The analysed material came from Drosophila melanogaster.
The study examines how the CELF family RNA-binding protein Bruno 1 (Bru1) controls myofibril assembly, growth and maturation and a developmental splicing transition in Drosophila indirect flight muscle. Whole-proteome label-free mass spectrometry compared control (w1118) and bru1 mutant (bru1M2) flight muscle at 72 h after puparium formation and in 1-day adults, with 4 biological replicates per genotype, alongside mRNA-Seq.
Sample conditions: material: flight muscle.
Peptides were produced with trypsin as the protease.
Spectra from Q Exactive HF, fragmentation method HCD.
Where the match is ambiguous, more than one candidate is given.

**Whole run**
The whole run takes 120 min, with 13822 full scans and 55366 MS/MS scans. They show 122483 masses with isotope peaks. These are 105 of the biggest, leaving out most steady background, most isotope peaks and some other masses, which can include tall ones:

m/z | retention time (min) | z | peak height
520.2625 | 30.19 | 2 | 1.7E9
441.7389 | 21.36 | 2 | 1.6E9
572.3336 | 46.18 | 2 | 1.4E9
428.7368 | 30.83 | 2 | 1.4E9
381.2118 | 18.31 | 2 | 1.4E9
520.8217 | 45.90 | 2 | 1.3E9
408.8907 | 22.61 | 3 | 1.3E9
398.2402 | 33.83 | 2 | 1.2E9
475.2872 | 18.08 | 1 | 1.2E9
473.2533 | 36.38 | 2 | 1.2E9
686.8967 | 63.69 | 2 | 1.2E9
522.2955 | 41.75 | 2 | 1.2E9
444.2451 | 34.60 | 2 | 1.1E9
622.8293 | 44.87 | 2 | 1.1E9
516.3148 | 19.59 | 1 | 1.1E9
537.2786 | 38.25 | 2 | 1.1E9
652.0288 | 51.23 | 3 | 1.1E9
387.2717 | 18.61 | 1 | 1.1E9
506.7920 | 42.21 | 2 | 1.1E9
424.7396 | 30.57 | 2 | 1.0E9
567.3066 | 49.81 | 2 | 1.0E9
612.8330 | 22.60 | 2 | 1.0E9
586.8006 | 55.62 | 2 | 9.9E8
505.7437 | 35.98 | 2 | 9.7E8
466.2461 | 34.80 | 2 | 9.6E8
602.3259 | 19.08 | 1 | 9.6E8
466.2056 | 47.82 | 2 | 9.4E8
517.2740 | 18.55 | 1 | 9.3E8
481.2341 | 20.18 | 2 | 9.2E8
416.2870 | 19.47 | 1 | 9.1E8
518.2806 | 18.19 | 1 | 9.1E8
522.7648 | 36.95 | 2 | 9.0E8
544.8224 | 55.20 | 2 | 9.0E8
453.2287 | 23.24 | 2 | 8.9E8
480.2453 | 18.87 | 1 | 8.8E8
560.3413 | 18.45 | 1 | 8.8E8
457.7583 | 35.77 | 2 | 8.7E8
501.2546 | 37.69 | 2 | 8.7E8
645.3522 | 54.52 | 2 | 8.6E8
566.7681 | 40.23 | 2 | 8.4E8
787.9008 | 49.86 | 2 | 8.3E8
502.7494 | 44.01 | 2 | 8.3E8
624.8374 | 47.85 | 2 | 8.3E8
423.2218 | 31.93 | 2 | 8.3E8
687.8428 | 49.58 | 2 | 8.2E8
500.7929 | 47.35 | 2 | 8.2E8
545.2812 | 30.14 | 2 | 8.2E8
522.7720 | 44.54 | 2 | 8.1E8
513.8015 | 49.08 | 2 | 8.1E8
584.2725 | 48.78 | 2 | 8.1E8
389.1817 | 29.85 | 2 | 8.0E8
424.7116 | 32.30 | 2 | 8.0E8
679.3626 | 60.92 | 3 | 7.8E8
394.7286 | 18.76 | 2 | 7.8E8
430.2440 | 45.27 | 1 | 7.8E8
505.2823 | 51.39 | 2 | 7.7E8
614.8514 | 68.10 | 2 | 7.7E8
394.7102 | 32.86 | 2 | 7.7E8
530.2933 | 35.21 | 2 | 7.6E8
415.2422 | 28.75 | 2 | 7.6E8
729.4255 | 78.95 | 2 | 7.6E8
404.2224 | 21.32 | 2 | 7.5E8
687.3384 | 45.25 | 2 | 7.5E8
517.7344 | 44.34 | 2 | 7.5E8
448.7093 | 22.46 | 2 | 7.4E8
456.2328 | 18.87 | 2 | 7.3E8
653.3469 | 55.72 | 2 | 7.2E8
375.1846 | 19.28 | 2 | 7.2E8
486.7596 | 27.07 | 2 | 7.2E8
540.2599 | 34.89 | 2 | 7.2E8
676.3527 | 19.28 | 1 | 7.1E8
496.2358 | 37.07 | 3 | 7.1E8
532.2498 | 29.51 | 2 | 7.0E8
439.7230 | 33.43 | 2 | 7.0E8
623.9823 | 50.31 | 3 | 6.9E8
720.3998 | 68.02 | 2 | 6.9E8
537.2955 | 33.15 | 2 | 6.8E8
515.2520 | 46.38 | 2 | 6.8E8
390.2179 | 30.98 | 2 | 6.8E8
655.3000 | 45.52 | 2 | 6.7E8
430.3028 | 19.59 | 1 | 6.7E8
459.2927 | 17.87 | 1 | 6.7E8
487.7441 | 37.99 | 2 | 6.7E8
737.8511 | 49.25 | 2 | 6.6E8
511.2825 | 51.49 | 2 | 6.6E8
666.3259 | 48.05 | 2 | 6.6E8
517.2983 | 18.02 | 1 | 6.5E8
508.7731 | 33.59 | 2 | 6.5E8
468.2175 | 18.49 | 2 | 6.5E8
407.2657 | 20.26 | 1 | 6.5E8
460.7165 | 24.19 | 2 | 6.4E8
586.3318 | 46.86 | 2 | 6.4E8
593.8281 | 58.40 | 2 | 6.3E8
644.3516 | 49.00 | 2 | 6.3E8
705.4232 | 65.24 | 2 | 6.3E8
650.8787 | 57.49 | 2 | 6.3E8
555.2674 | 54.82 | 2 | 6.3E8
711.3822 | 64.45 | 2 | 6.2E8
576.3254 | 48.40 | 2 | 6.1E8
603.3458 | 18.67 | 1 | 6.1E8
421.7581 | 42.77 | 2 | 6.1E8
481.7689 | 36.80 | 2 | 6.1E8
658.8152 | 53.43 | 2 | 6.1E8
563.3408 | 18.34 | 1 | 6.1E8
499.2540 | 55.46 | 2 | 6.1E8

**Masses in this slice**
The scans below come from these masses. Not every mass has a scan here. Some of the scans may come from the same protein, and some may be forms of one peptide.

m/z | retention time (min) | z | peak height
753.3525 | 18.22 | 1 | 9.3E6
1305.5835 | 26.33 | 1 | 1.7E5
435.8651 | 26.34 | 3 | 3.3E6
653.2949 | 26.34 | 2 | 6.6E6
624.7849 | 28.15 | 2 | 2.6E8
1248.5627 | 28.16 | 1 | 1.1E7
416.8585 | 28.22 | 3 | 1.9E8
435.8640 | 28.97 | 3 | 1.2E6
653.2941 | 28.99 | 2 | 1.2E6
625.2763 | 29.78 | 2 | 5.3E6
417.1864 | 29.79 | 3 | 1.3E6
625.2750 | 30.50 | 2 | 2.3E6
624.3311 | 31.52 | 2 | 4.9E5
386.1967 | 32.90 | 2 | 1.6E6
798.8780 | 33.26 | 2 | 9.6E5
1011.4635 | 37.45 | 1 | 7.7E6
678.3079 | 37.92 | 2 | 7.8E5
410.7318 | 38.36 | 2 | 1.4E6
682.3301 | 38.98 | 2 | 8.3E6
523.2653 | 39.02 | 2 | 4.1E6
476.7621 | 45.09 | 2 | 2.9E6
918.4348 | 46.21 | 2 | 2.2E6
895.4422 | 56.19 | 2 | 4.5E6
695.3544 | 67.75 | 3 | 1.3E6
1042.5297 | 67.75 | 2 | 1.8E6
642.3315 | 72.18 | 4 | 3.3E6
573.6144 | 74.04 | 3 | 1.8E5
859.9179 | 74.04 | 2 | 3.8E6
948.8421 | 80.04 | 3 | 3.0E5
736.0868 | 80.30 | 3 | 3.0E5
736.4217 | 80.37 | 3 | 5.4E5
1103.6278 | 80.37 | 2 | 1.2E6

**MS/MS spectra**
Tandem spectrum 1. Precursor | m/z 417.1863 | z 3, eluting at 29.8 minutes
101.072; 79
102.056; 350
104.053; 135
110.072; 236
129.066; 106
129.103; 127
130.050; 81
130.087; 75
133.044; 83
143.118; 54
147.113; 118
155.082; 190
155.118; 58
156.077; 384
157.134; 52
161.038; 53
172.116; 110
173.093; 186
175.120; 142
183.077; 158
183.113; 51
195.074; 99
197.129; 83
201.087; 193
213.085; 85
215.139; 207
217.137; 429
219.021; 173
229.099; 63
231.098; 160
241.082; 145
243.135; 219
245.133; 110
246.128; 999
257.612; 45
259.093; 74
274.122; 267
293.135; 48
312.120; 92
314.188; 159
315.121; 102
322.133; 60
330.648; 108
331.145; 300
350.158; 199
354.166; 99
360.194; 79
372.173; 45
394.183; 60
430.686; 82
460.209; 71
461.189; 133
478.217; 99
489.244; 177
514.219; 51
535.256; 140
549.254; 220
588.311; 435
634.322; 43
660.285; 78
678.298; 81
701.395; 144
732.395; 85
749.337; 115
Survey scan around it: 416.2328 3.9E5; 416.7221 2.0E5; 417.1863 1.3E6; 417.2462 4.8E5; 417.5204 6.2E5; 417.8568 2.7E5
Fragment ions: {"156.077": "y1", "293.135": "y2", "350.158": "y3", "478.217": "y4", "549.254": "y5", "678.298": "y6", "749.337": "y7", "259.093": "b2", "460.209": "y4-H2O", "461.189": "y4-NH3", "660.285": "y6-H2O", "330.648": "y6-H2O++", "430.686": "y8-H2O++", "241.082": "b2-H2O", "354.166": "b3-H2O", "102.056": "a1", "231.098": "a2", "394.183": "int. AQGH", "101.072": "imm(Q)", "110.072": "imm(H)"}
Sequence: EQ(deam)LEAEAQGHH 0.98

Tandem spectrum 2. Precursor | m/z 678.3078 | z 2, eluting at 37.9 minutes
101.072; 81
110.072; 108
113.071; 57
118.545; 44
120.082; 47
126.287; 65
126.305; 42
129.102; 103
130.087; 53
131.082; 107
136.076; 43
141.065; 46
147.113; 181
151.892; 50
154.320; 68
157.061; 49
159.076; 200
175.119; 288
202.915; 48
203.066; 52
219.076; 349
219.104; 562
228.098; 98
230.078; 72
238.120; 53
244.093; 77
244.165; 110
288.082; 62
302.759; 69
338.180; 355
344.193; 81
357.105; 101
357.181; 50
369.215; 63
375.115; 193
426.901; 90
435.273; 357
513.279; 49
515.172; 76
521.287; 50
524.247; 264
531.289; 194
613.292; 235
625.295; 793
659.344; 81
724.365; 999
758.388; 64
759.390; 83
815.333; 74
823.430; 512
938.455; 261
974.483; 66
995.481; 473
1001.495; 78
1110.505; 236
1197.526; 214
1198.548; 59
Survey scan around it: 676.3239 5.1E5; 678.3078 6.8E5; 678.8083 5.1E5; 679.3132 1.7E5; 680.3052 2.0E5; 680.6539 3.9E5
Fragment ions: {"175.119": "y1", "338.180": "y2", "524.247": "y4", "625.295": "y5", "724.365": "y6", "823.430": "y7", "938.455": "y8", "995.481": "y9", "1110.505": "y10", "159.076": "b2", "141.065": "b2-H2O", "228.098": "b3-H2O", "515.172": "b6-H2O", "131.082": "a2", "203.066": "int. SD", "288.082": "int. DGD", "375.115": "int. SDGD", "136.076": "imm(Y)"}
Sequence: ASSDGDVVTGEYR 0.99

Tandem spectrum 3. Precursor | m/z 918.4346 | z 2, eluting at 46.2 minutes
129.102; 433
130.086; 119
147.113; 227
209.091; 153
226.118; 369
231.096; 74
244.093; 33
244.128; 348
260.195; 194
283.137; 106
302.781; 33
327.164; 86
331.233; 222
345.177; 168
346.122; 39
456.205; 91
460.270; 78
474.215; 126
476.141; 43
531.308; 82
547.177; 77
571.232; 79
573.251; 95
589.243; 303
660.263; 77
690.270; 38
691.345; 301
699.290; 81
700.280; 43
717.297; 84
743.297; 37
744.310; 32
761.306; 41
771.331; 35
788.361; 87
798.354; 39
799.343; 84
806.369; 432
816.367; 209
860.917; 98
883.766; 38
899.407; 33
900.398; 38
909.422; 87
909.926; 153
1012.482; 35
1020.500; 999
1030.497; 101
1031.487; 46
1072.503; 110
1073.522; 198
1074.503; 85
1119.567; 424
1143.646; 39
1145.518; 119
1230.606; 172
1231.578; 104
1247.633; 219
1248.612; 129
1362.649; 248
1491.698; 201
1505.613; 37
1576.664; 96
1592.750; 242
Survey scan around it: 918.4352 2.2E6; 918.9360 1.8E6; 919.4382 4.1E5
Fragment ions: {"147.113": "y1", "260.195": "y2", "331.233": "y3", "460.270": "y4", "531.308": "y5", "691.345": "y6", "806.369": "y7", "1020.500": "y9", "1119.567": "y10", "1247.633": "y11", "1362.649": "y12", "1491.698": "y13", "1592.750": "y14", "860.917": "y15++", "244.128": "b2", "345.177": "b3", "474.215": "b4", "589.243": "b5", "717.297": "b6", "816.367": "b7", "1030.497": "b9", "1145.518": "b10", "1505.613": "b13", "1576.664": "b14", "129.102": "y1-H2O", "130.086": "y1-NH3", "788.361": "y7-H2O", "1230.606": "y11-NH3", "226.118": "b2-H2O", "327.164": "b3-H2O", "456.205": "b4-H2O", "571.232": "b5-H2O", "699.290": "b6-H2O", "700.280": "b6-NH3", "798.354": "b7-H2O", "799.343": "b7-NH3", "899.407": "b8-H2O", "900.398": "b8-NH3", "1012.482": "b9-H2O", "744.310": "b13-H2O++", "909.422": "precursor-H2O++", "909.926": "precursor-NH3++", "231.096": "int. TE", "244.093": "int. DQ", "346.122": "int. TED", "476.141": "int. DC(cam)AE"}
Sequence: DKTEDQVTIDC(cam)AEAIK 0.99

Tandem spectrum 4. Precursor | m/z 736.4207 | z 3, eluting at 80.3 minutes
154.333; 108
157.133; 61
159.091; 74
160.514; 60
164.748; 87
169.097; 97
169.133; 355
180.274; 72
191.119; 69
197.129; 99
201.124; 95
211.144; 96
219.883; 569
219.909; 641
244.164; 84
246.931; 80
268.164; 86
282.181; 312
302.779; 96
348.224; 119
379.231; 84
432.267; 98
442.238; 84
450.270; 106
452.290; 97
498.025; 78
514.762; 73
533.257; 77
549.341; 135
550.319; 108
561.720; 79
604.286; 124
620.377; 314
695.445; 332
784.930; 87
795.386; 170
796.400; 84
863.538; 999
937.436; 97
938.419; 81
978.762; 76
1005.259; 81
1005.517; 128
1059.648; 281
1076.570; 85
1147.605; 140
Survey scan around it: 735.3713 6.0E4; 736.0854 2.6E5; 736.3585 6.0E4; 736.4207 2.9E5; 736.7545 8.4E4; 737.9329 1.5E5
Fragment ions: {"244.164": "y2", "695.445": "y7", "348.224": "y7++", "863.538": "y9", "432.267": "y9++", "1059.648": "y11", "795.386": "b8", "1005.517": "b10", "1076.570": "b11", "1147.605": "b12", "268.164": "int. APV", "282.181": "int. APL", "379.231": "int. PAPL", "450.270": "int. PLAAP", "452.290": "int. PLAVA", "549.341": "int. PLAAPV"}
Sequence: FGFGPFAAPLAAPVPAPLAVAPK as its M+1 isotope 0.90

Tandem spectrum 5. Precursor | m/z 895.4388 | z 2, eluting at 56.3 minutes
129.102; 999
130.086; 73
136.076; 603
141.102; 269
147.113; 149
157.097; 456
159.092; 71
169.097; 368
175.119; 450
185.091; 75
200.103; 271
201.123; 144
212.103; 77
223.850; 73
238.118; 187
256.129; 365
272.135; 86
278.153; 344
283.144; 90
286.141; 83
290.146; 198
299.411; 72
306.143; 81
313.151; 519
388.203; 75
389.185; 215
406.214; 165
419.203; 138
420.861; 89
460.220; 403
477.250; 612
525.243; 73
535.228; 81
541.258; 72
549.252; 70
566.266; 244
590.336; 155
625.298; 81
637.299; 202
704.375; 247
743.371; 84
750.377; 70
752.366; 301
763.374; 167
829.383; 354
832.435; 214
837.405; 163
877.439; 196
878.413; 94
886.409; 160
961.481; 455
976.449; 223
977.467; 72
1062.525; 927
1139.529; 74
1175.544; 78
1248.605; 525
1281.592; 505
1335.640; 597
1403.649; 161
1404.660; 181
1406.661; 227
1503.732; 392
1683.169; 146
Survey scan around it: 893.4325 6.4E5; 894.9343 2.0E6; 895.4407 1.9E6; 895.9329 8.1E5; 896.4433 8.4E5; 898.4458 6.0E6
Fragment ions: {"147.113": "y1", "278.153": "y2", "406.214": "y3", "477.250": "y4", "590.336": "y5", "704.375": "y6", "832.435": "y7", "961.481": "y8", "1062.525": "y9", "1248.605": "y10", "1335.640": "y11", "1406.661": "y12", "1503.732": "y13", "752.366": "y13++", "157.097": "b2", "286.141": "b3", "541.258": "b6", "130.086": "y1-NH3", "388.203": "y3-H2O", "389.185": "y3-NH3", "460.220": "y4-NH3", "743.371": "y13-H2O++", "129.102": "a2", "886.409": "precursor-NH3++", "141.102": "int. PA-CO", "169.097": "int. PA", "200.103": "int. AQ", "238.118": "int. PAS-H2O", "256.129": "int. PAS", "159.092": "imm(W)"}
Sequence: GVEPASWTEQNIAQMK as its M+1 isotope 0.99

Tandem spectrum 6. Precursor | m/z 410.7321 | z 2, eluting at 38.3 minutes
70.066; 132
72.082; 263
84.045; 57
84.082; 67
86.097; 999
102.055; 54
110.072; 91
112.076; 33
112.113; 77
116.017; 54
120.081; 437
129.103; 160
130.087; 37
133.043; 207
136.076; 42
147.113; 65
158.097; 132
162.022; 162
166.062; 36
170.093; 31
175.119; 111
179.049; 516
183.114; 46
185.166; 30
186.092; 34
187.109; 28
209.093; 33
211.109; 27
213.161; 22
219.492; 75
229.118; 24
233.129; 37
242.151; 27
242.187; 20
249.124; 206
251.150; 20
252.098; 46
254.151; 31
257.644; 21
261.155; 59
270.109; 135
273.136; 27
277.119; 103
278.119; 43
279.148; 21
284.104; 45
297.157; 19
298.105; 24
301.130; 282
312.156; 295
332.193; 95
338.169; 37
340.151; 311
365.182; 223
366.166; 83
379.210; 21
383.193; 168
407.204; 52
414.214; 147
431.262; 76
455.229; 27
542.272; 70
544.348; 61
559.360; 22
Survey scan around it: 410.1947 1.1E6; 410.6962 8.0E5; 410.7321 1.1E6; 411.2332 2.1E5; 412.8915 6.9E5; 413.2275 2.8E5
Fragment ions: {"147.113": "y1", "261.155": "y2", "332.193": "y3", "431.262": "y4", "544.348": "y5", "277.119": "b2", "129.103": "y1-H2O", "130.087": "y1-NH3", "249.124": "a2", "72.082": "imm(V)", "84.045": "imm(E-H2O)", "84.082": "imm(K-NH3)", "86.097": "imm(L/I)", "102.055": "imm(E)", "120.081": "imm(F)"}
Sequence: FEIVANK 0.99

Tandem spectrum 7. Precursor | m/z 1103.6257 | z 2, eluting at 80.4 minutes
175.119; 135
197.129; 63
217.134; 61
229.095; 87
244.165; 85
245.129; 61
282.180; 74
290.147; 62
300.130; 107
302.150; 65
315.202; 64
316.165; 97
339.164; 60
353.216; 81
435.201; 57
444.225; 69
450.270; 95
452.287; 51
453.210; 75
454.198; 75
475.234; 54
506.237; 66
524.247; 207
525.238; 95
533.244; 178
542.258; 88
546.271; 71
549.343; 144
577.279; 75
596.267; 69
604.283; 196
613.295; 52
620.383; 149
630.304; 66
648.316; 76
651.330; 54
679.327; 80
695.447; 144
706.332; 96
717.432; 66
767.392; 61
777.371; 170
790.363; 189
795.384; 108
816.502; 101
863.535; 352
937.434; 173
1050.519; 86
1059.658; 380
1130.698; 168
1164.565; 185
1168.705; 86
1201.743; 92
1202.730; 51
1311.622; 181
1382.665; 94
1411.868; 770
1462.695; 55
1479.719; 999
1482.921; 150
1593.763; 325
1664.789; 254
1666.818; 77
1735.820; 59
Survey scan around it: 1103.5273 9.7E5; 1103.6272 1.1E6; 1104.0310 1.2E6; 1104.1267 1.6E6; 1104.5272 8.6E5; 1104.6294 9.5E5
Fragment ions: {"244.165": "y2", "315.202": "y3", "695.447": "y7", "863.535": "y9", "1059.658": "y11", "1130.698": "y12", "1201.743": "y13", "1411.868": "y15", "1482.921": "y16", "506.237": "b5", "795.384": "b8", "706.332": "b7-H2O", "777.371": "b8-H2O", "767.392": "a8", "282.180": "int. APL", "302.150": "int. FGP", "316.165": "int. PFA", "353.216": "int. AAPL", "450.270": "int. PLAAP", "452.287": "int. PLAVA", "549.343": "int. PLAAPV"}
Sequence: FGFGPFAAPLAAPVPAPLAVAPK 0.90

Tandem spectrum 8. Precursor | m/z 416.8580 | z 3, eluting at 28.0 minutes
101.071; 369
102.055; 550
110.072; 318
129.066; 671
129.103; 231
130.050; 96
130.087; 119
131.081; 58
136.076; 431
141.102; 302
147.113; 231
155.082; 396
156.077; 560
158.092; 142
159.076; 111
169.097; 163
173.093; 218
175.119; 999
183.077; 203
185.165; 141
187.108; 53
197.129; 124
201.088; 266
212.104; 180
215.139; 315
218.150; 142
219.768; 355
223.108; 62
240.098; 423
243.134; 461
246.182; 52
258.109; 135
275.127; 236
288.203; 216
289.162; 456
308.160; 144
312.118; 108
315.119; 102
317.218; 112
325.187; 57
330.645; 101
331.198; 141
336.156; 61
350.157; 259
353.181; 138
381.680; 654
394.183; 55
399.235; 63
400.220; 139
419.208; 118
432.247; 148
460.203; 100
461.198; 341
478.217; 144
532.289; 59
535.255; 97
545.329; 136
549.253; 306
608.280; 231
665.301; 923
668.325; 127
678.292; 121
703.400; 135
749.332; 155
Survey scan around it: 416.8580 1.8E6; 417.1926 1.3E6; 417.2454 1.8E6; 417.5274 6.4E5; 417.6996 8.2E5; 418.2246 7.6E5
Relative to scan 1, this peptide measures about 0.98 Da lighter. The peaks in common include that scan's y1, y3, y4, y5, y6 and y7. Shifted by that mass: scan 1's b2 to 258.109.
Fragment ions: {"156.077": "y1", "350.157": "y3", "478.217": "y4", "549.253": "y5", "275.127": "y5++", "678.292": "y6", "749.332": "y7", "258.109": "b2", "460.203": "y4-H2O", "330.645": "y6-H2O++", "240.098": "b2-H2O", "353.181": "b3-H2O", "102.055": "a1", "394.183": "int. AQGH", "101.071": "imm(Q)", "110.072": "imm(H)"}
Sequence: EQLEAEAQGHH 0.99

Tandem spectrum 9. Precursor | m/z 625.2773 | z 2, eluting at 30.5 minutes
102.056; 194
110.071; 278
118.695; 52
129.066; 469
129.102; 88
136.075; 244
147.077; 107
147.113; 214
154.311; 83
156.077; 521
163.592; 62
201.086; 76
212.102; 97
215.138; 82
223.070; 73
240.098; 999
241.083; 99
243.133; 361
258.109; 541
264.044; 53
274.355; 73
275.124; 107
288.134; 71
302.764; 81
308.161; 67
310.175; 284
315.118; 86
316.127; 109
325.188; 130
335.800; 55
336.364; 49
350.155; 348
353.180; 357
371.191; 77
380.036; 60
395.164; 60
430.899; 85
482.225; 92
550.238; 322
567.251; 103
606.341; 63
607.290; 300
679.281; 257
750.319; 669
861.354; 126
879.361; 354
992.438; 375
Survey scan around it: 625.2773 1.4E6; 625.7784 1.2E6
Fragment ions: {"156.077": "y1", "350.155": "y3", "550.238": "y5", "679.281": "y6", "750.319": "y7", "879.361": "y8", "992.438": "y9", "258.109": "b2", "371.191": "b3", "275.124": "y2-H2O", "861.354": "y8-H2O", "240.098": "b2-H2O", "241.083": "b2-NH3", "353.180": "b3-H2O", "482.225": "b4-H2O", "102.056": "a1", "201.086": "int. EA", "215.138": "int. LE-CO", "243.133": "int. LE", "110.071": "imm(H)"}
Sequence: EQLEAEAQ(deam)GHH 0.40

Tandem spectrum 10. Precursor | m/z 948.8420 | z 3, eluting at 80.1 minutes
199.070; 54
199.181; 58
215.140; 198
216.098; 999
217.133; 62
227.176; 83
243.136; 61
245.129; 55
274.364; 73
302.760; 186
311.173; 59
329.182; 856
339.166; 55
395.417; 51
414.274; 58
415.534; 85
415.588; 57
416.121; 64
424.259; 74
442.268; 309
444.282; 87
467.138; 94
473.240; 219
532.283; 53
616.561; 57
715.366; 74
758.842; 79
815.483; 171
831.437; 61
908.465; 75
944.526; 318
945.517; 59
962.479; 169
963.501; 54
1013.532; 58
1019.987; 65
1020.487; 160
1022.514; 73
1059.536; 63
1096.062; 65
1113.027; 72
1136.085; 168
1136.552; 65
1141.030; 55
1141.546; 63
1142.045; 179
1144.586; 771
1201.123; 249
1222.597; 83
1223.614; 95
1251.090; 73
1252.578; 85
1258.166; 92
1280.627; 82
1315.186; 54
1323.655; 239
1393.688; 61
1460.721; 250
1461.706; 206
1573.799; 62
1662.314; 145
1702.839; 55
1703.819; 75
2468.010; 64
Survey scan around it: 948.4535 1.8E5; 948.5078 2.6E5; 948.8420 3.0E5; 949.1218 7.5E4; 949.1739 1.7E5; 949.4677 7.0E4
Fragment ions: {"532.283": "y4", "831.437": "y7", "944.526": "y8", "1059.536": "y9", "1222.597": "y10", "1323.655": "y11", "1460.721": "y12", "1573.799": "y13", "1702.839": "y14", "908.465": "y15++", "1022.514": "y17++", "1096.062": "y18++", "1144.586": "y19++", "1201.123": "y20++", "216.098": "b2", "329.182": "b3", "442.268": "b4", "1013.532": "y17-H2O++", "1136.085": "y19-NH3++", "199.070": "b2-NH3", "311.173": "b3-H2O", "424.259": "b4-H2O", "414.274": "a4", "199.181": "int. LI-CO", "215.140": "int. IE-CO", "217.133": "int. PF-CO", "227.176": "int. LI", "243.136": "int. IE", "245.129": "int. PF", "473.240": "int. PFLD", "715.366": "int. PFLDIE"}
Sequence: SQLILPFLDIELHTYDLGIENRDK as its M+2 isotope 0.99

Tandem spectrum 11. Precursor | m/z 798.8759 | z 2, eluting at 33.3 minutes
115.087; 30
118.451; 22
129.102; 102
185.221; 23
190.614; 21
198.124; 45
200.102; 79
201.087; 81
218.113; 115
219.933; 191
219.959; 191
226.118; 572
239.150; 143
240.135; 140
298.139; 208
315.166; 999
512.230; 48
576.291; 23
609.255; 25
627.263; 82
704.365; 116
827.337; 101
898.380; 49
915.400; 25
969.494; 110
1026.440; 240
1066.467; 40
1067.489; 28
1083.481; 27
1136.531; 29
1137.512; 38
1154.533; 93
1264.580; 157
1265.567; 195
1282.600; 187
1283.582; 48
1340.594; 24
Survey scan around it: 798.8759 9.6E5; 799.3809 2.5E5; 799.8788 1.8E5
Fragment ions: {"218.113": "y2", "315.166": "y3", "1340.594": "y13", "1154.533": "b11", "1282.600": "b12", "200.102": "y2-H2O", "201.087": "y2-NH3", "298.139": "y3-NH3", "239.150": "b2-H2O", "240.135": "b2-NH3", "1066.467": "b10-NH3", "1136.531": "b11-H2O", "1137.512": "b11-NH3", "1264.580": "b12-H2O", "1265.567": "b12-NH3", "198.124": "int. QP-CO", "226.118": "int. QP", "627.263": "int. PPTTDD"}
Sequence: QKPPTTDDAEAQPQA 0.90

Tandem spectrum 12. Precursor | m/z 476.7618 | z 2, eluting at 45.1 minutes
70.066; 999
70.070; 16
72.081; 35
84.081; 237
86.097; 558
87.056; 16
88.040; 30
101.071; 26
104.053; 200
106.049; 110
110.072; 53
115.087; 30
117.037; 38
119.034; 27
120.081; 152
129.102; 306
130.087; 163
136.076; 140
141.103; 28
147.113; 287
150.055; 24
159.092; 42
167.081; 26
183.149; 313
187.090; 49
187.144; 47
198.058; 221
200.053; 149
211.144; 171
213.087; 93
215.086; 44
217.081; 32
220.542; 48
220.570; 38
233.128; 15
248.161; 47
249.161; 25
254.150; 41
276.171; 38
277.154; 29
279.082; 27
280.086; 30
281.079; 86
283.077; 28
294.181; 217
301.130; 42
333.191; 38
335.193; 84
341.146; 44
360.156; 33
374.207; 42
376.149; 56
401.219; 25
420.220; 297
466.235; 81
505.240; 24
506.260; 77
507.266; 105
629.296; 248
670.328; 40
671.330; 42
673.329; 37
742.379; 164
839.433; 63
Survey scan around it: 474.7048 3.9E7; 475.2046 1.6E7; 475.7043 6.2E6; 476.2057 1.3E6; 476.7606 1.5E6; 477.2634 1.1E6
Fragment ions: {"147.113": "y1", "248.161": "y2", "335.193": "y3", "466.235": "y4", "629.296": "y5", "742.379": "y6", "839.433": "y7", "420.220": "y7++", "211.144": "b2", "129.102": "y1-H2O", "130.087": "y1-NH3", "183.149": "a2", "249.161": "int. LY-CO", "277.154": "int. LY", "374.207": "int. PLY", "70.066": "imm(P)", "84.081": "imm(K-NH3)", "86.097": "imm(L/I)", "104.053": "imm(M)", "136.076": "imm(Y)"}
Sequence: LPLYMSTK 0.99

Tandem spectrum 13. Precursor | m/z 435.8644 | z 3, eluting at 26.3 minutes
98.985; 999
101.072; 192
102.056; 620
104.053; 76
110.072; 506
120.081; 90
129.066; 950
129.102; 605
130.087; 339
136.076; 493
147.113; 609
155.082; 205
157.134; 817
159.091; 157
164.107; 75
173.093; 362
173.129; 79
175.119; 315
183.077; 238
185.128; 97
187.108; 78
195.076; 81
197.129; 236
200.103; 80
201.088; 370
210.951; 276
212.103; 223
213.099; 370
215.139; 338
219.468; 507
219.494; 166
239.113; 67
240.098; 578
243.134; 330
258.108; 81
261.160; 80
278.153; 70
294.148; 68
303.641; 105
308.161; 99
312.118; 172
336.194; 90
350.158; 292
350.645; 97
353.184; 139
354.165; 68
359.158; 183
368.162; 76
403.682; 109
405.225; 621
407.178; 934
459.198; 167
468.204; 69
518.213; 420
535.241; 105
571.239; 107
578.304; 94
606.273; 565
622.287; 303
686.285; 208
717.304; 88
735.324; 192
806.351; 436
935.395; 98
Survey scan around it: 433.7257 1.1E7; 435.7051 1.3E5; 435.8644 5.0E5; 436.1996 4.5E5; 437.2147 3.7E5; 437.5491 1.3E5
Relative to scan 8, this peptide measures about 57.02 Da heavier. The peaks in common include that scan's b2. Shifted by that mass, divided by the ion's charge: that scan's y1 to 213.099, y3 to 407.178, y4 to 535.241, y5 to 606.273, y5++ to 303.641.
Fragment ions: {"213.099": "y1", "350.158": "y2", "407.178": "y3", "535.241": "y4", "606.273": "y5", "303.641": "y5++", "735.324": "y6", "368.162": "y6++", "806.351": "y7", "403.682": "y7++", "935.395": "y8", "468.204": "y8++", "258.108": "b2", "518.213": "y4-NH3", "717.304": "y6-H2O", "359.158": "y6-H2O++", "459.198": "y8-H2O++", "240.098": "b2-H2O", "353.184": "b3-H2O", "354.165": "b3-NH3", "102.056": "a1", "101.072": "imm(Q)", "110.072": "imm(H)"}
Sequence: EQLEAEAQGHH(cam) 0.90

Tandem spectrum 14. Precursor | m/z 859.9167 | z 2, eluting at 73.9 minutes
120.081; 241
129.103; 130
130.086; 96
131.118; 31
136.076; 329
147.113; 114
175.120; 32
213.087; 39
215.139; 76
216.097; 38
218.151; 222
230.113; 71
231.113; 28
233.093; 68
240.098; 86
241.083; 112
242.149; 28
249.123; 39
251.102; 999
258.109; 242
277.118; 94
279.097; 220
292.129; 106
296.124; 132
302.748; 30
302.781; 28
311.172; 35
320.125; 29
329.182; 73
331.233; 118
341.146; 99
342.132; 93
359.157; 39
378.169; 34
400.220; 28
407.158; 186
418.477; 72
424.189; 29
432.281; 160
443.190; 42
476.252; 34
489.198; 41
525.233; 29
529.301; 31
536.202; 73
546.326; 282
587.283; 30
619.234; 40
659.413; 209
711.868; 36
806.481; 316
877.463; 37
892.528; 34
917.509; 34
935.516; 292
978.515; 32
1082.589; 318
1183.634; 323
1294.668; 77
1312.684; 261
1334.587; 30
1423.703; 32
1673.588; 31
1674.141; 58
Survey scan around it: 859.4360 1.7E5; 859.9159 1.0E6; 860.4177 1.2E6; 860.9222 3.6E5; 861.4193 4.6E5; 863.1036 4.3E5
Fragment ions: {"147.113": "y1", "218.151": "y2", "331.233": "y3", "432.281": "y4", "546.326": "y5", "659.413": "y6", "806.481": "y7", "935.516": "y8", "1082.589": "y9", "1183.634": "y10", "1312.684": "y11", "279.097": "b2", "407.158": "b3", "536.202": "b4", "129.103": "y1-H2O", "130.086": "y1-NH3", "529.301": "y5-NH3", "917.509": "y8-H2O", "1294.668": "y11-H2O", "1423.703": "y12-NH3", "711.868": "y12-H2O++", "619.234": "b5-H2O", "251.102": "a2", "215.139": "int. TL", "216.097": "int. NT", "230.113": "int. QE-CO", "231.113": "int. TF-H2O", "240.098": "int. QE-H2O", "249.123": "int. TF", "258.109": "int. QE", "277.118": "int. FE", "292.129": "int. YQ", "311.172": "int. INT-H2O", "329.182": "int. INT", "341.146": "int. QET-H2O", "359.157": "int. QET", "378.169": "int. ETF", "400.220": "int. NTLA", "424.189": "int. FEF", "476.252": "int. FINT", "525.233": "int. TFEF", "120.081": "imm(F)", "136.076": "imm(Y)"}
Sequence: DYQETFEFINTLAK 0.99

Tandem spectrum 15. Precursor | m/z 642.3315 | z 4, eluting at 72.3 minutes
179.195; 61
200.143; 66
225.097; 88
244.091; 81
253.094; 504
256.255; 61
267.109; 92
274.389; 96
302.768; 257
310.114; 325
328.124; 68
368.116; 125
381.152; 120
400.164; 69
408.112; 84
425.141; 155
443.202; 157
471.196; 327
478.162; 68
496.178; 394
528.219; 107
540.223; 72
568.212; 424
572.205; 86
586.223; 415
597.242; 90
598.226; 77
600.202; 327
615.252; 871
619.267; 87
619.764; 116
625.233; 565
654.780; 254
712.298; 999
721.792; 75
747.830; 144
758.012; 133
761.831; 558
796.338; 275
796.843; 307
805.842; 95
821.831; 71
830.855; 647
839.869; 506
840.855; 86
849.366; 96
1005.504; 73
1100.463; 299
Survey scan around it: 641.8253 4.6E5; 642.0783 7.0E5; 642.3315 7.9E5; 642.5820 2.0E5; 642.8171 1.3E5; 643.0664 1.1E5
Fragment ions: nothing assigned
Sequence: unknown

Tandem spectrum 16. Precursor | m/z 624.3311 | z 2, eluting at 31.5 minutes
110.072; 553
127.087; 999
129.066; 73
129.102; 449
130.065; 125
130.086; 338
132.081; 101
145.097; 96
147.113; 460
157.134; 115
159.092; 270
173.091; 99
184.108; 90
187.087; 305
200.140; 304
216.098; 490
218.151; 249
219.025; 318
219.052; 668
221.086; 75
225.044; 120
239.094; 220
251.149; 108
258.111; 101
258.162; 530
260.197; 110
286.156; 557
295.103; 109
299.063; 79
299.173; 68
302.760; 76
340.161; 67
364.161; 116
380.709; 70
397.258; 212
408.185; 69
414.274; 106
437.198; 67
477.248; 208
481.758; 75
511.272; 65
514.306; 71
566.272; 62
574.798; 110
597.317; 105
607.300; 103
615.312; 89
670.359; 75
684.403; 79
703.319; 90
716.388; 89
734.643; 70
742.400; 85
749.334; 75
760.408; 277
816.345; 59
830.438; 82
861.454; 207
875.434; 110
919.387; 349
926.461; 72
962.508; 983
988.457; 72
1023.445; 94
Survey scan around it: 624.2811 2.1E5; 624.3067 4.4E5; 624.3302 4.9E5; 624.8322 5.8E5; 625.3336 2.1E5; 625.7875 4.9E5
Fragment ions: {"147.113": "y1", "260.197": "y2", "397.258": "y3", "760.408": "y6", "380.709": "y6++", "861.454": "y7", "962.508": "y8", "481.758": "y8++", "574.798": "y9++", "286.156": "b2", "988.457": "b8", "129.102": "y1-H2O", "130.086": "y1-NH3", "742.400": "y6-H2O", "566.272": "y9-NH3++", "607.300": "b5-H2O", "258.162": "a2", "340.161": "int. TTH", "364.161": "int. HPE", "477.248": "int. PEHL", "110.072": "imm(H)", "159.092": "imm(W)"}
Sequence: VWTTHPEHLK 0.99

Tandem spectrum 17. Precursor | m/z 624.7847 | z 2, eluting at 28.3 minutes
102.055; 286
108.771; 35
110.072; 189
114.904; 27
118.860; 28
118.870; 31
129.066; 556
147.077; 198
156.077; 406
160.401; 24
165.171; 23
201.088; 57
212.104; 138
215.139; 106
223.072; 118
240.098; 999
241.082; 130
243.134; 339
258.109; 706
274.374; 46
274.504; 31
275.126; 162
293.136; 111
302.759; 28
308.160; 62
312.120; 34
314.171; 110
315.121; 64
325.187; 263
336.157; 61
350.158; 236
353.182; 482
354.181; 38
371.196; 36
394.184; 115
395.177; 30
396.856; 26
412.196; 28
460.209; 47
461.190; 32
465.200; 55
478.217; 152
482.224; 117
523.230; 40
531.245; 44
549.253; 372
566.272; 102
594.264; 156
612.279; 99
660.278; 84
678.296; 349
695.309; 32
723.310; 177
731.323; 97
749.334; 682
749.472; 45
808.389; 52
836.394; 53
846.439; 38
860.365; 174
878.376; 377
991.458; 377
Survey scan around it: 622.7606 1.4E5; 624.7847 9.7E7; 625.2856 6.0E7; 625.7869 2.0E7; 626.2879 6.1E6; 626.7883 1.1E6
The same neutral mass as scan 8, at another charge and at about the same time. Shared peaks include that scan's b2, y1, y3, y4, y5, y6 and y7.
Fragment ions: {"156.077": "y1", "293.136": "y2", "350.158": "y3", "478.217": "y4", "549.253": "y5", "678.296": "y6", "749.334": "y7", "878.376": "y8", "991.458": "y9", "258.109": "b2", "371.196": "b3", "275.126": "y2-H2O", "460.209": "y4-H2O", "461.190": "y4-NH3", "731.323": "y7-H2O", "860.365": "y8-H2O", "240.098": "b2-H2O", "241.082": "b2-NH3", "353.182": "b3-H2O", "482.224": "b4-H2O", "102.055": "a1", "201.088": "int. EA", "215.139": "int. LE-CO", "243.134": "int. LE", "314.171": "int. LEA", "394.184": "int. AQGH", "110.072": "imm(H)"}
Sequence: EQLEAEAQGHH 0.99

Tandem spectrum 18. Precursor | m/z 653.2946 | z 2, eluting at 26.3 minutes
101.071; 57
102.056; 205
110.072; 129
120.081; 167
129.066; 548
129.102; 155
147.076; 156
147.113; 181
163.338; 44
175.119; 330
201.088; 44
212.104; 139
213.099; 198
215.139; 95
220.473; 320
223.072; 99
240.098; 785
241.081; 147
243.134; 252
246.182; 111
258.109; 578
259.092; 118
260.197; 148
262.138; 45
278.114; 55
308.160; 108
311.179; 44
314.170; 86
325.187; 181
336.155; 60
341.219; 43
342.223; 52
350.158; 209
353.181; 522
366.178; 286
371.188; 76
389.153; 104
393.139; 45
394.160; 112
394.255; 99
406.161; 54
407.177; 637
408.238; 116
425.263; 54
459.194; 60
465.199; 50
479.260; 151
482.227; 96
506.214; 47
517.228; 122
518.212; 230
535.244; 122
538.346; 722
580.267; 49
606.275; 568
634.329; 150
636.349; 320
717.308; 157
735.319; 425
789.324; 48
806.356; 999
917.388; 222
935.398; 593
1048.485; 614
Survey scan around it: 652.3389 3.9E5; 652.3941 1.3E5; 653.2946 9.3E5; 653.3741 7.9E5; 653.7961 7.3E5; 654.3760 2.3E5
The same neutral mass as scan 13, in a different charge state and at about the same time. Recurring here: that scan's y1, y2, y3, y4, y5, y6, y7 and y8.
Fragment ions: {"213.099": "y1", "350.158": "y2", "407.177": "y3", "535.244": "y4", "606.275": "y5", "735.319": "y6", "806.356": "y7", "935.398": "y8", "1048.485": "y9", "258.109": "b2", "517.228": "y4-H2O", "518.212": "y4-NH3", "717.308": "y6-H2O", "789.324": "y7-NH3", "917.388": "y8-H2O", "459.194": "y8-H2O++", "580.267": "y10-NH3++", "240.098": "b2-H2O", "241.081": "b2-NH3", "353.181": "b3-H2O", "482.227": "b4-H2O", "102.056": "a1", "201.088": "int. EA", "215.139": "int. LE-CO", "243.134": "int. LE", "314.170": "int. LEA", "101.071": "imm(Q)", "110.072": "imm(H)"}
Sequence: EQLEAEAQGHH(cam) 0.75

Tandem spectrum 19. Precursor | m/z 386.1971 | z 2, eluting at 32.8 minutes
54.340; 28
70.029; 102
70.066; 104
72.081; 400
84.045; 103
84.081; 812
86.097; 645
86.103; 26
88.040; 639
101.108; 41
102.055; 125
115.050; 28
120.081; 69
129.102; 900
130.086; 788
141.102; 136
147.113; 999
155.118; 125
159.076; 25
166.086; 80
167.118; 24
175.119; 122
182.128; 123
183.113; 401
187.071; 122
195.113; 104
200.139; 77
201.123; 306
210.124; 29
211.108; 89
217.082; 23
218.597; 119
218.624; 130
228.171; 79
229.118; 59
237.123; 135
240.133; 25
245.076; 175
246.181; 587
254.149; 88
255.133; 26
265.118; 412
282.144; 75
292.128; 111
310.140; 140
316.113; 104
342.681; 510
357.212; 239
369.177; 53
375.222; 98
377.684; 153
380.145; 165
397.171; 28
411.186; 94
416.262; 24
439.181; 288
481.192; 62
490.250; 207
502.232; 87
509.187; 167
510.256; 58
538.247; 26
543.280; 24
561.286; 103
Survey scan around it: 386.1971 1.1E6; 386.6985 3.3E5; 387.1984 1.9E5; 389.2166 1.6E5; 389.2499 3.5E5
Fragment ions: nothing assigned
Sequence: no peptide assigned

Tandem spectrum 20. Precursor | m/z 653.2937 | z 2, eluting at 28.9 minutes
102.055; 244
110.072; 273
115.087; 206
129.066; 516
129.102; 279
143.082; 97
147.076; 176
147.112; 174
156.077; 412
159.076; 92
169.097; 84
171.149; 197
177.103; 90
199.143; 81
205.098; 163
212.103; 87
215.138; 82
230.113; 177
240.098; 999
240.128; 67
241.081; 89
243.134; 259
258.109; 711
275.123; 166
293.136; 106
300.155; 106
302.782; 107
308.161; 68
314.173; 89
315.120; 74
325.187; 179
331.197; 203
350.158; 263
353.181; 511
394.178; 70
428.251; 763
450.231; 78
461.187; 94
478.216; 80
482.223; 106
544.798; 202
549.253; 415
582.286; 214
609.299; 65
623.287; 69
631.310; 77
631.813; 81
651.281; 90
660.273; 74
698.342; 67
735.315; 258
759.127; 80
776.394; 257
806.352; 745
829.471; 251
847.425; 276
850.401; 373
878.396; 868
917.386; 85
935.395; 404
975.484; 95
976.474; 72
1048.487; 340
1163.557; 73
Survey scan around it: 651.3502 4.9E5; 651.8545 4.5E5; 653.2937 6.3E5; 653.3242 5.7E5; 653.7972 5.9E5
Same neutral mass as scan 13, in a different charge state, but 3 min later. A modification may sit on another residue here, which would move the fragments between the two sites. Recurring here: scan 13's b2, y6, y7 and y8.
Fragment ions: {"156.077": "y1", "293.136": "y2", "350.158": "y3", "478.216": "y4", "549.253": "y5", "735.315": "y6", "806.352": "y7", "935.395": "y8", "1048.487": "y9", "258.109": "b2", "275.123": "y2-H2O", "461.187": "y4-NH3", "917.386": "y8-H2O", "240.098": "b2-H2O", "241.081": "b2-NH3", "353.181": "b3-H2O", "482.223": "b4-H2O", "102.055": "a1", "230.113": "a2", "215.138": "int. LE-CO", "243.134": "int. LE", "314.173": "int. LEA", "110.072": "imm(H)"}
Sequence: EQLEAE(cam)AQGHH 0.90

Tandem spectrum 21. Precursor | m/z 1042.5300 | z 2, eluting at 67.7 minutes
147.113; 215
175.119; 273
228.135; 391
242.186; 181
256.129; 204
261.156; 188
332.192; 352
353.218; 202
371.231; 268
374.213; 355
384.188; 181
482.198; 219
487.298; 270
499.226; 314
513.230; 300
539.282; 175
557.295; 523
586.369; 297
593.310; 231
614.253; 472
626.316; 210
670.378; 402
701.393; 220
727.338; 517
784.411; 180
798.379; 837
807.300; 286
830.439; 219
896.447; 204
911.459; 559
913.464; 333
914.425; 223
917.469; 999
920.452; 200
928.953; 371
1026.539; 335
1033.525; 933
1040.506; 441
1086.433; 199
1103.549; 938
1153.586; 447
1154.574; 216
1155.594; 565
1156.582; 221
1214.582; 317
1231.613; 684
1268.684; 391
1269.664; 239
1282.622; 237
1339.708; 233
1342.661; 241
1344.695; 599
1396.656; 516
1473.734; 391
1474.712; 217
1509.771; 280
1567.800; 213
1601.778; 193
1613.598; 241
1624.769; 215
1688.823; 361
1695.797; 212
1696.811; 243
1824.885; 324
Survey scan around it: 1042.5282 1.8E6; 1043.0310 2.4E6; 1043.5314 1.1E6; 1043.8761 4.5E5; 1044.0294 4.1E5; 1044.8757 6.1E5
Fragment ions: {"175.119": "y1", "374.213": "y3", "487.298": "y4", "586.369": "y5", "701.393": "y6", "830.439": "y7", "917.469": "y8", "1103.549": "y9", "1231.613": "y10", "1344.695": "y11", "1473.734": "y12", "1601.778": "y13", "1688.823": "y14", "928.953": "y16++", "228.135": "b2", "1214.582": "y10-NH3", "920.452": "y16-NH3++", "593.310": "b6-H2O", "1033.525": "precursor-H2O++", "256.129": "int. PAS", "384.188": "int. PASQ", "513.230": "int. PASQE", "626.316": "int. PASQEL"}
Sequence: LNPASQELQWSEDVLAQR 0.99

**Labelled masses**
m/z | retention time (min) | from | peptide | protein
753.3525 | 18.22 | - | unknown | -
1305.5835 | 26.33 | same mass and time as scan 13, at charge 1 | EQLEAEAQGHH(cam) | ATPsynD
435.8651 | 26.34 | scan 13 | EQLEAEAQGHH(cam) | ATPsynD
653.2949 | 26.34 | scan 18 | EQLEAEAQGHH(cam) (uncertain) | ATPsynD, if the peptide is right
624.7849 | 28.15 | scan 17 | EQLEAEAQGHH | ATPsynD
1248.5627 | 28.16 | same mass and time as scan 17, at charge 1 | EQLEAEAQGHH | ATPsynD
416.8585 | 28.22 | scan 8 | EQLEAEAQGHH | ATPsynD
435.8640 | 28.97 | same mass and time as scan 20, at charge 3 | EQLEAE(cam)AQGHH | ATPsynD
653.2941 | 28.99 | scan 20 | EQLEAE(cam)AQGHH | ATPsynD
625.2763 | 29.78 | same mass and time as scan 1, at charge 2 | EQ(deam)LEAEAQGHH | ATPsynD
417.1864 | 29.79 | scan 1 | EQ(deam)LEAEAQGHH | ATPsynD
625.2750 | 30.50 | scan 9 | EQLEAEAQ(deam)GHH (only a guess) | ATPsynD, if the peptide is right
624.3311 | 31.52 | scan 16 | VWTTHPEHLK | LeuRS-m
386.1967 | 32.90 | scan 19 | unknown | -
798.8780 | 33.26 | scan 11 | QKPPTTDDAEAQPQA | LeuRS-m
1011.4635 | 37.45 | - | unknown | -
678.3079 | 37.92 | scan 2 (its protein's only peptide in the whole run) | ASSDGDVVTGEYR | Cpr50Cb (rests on one peptide)
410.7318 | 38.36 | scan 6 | FEIVANK | Sccpdh2
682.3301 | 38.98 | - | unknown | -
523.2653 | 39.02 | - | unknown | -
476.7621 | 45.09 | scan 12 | LPLYMSTK | Idh
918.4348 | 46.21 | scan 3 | DKTEDQVTIDC(cam)AEAIK | Idh
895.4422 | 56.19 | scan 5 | GVEPASWTEQNIAQMK as its M+1 isotope | LeuRS-m
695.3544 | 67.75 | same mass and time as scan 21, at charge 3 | LNPASQELQWSEDVLAQR | LeuRS-m
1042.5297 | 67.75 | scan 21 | LNPASQELQWSEDVLAQR | LeuRS-m
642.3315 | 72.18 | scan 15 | unknown | -
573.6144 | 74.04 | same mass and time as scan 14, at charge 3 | DYQETFEFINTLAK | Idh
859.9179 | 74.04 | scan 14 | DYQETFEFINTLAK | Idh
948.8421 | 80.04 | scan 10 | SQLILPFLDIELHTYDLGIENRDK as its M+2 isotope | Idh
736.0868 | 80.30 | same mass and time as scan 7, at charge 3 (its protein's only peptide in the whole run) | FGFGPFAAPLAAPVPAPLAVAPK | RE26528p (Q8SWS3) (rests on one peptide)
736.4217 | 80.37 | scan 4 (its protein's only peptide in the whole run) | FGFGPFAAPLAAPVPAPLAVAPK as its M+1 isotope | RE26528p (Q8SWS3) (rests on one peptide)
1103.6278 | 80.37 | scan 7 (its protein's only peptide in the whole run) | FGFGPFAAPLAAPVPAPLAVAPK | RE26528p (Q8SWS3) (rests on one peptide)

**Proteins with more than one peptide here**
- Scans 3, 10, 12 and 14: 4 peptides of Isocitrate dehydrogenase [NADP] (Idh, B7Z0E0). These scans cover residues 91-128, 266-273 and 452-465 of its 479 residues.
- Scans 5, 11, 16 and 21: 4 peptides of leucine--tRNA ligase (LeuRS-m, Q9VZ82). These scans cover residues 123-138, 275-284, 754-771 and 855-869 of its 869 residues.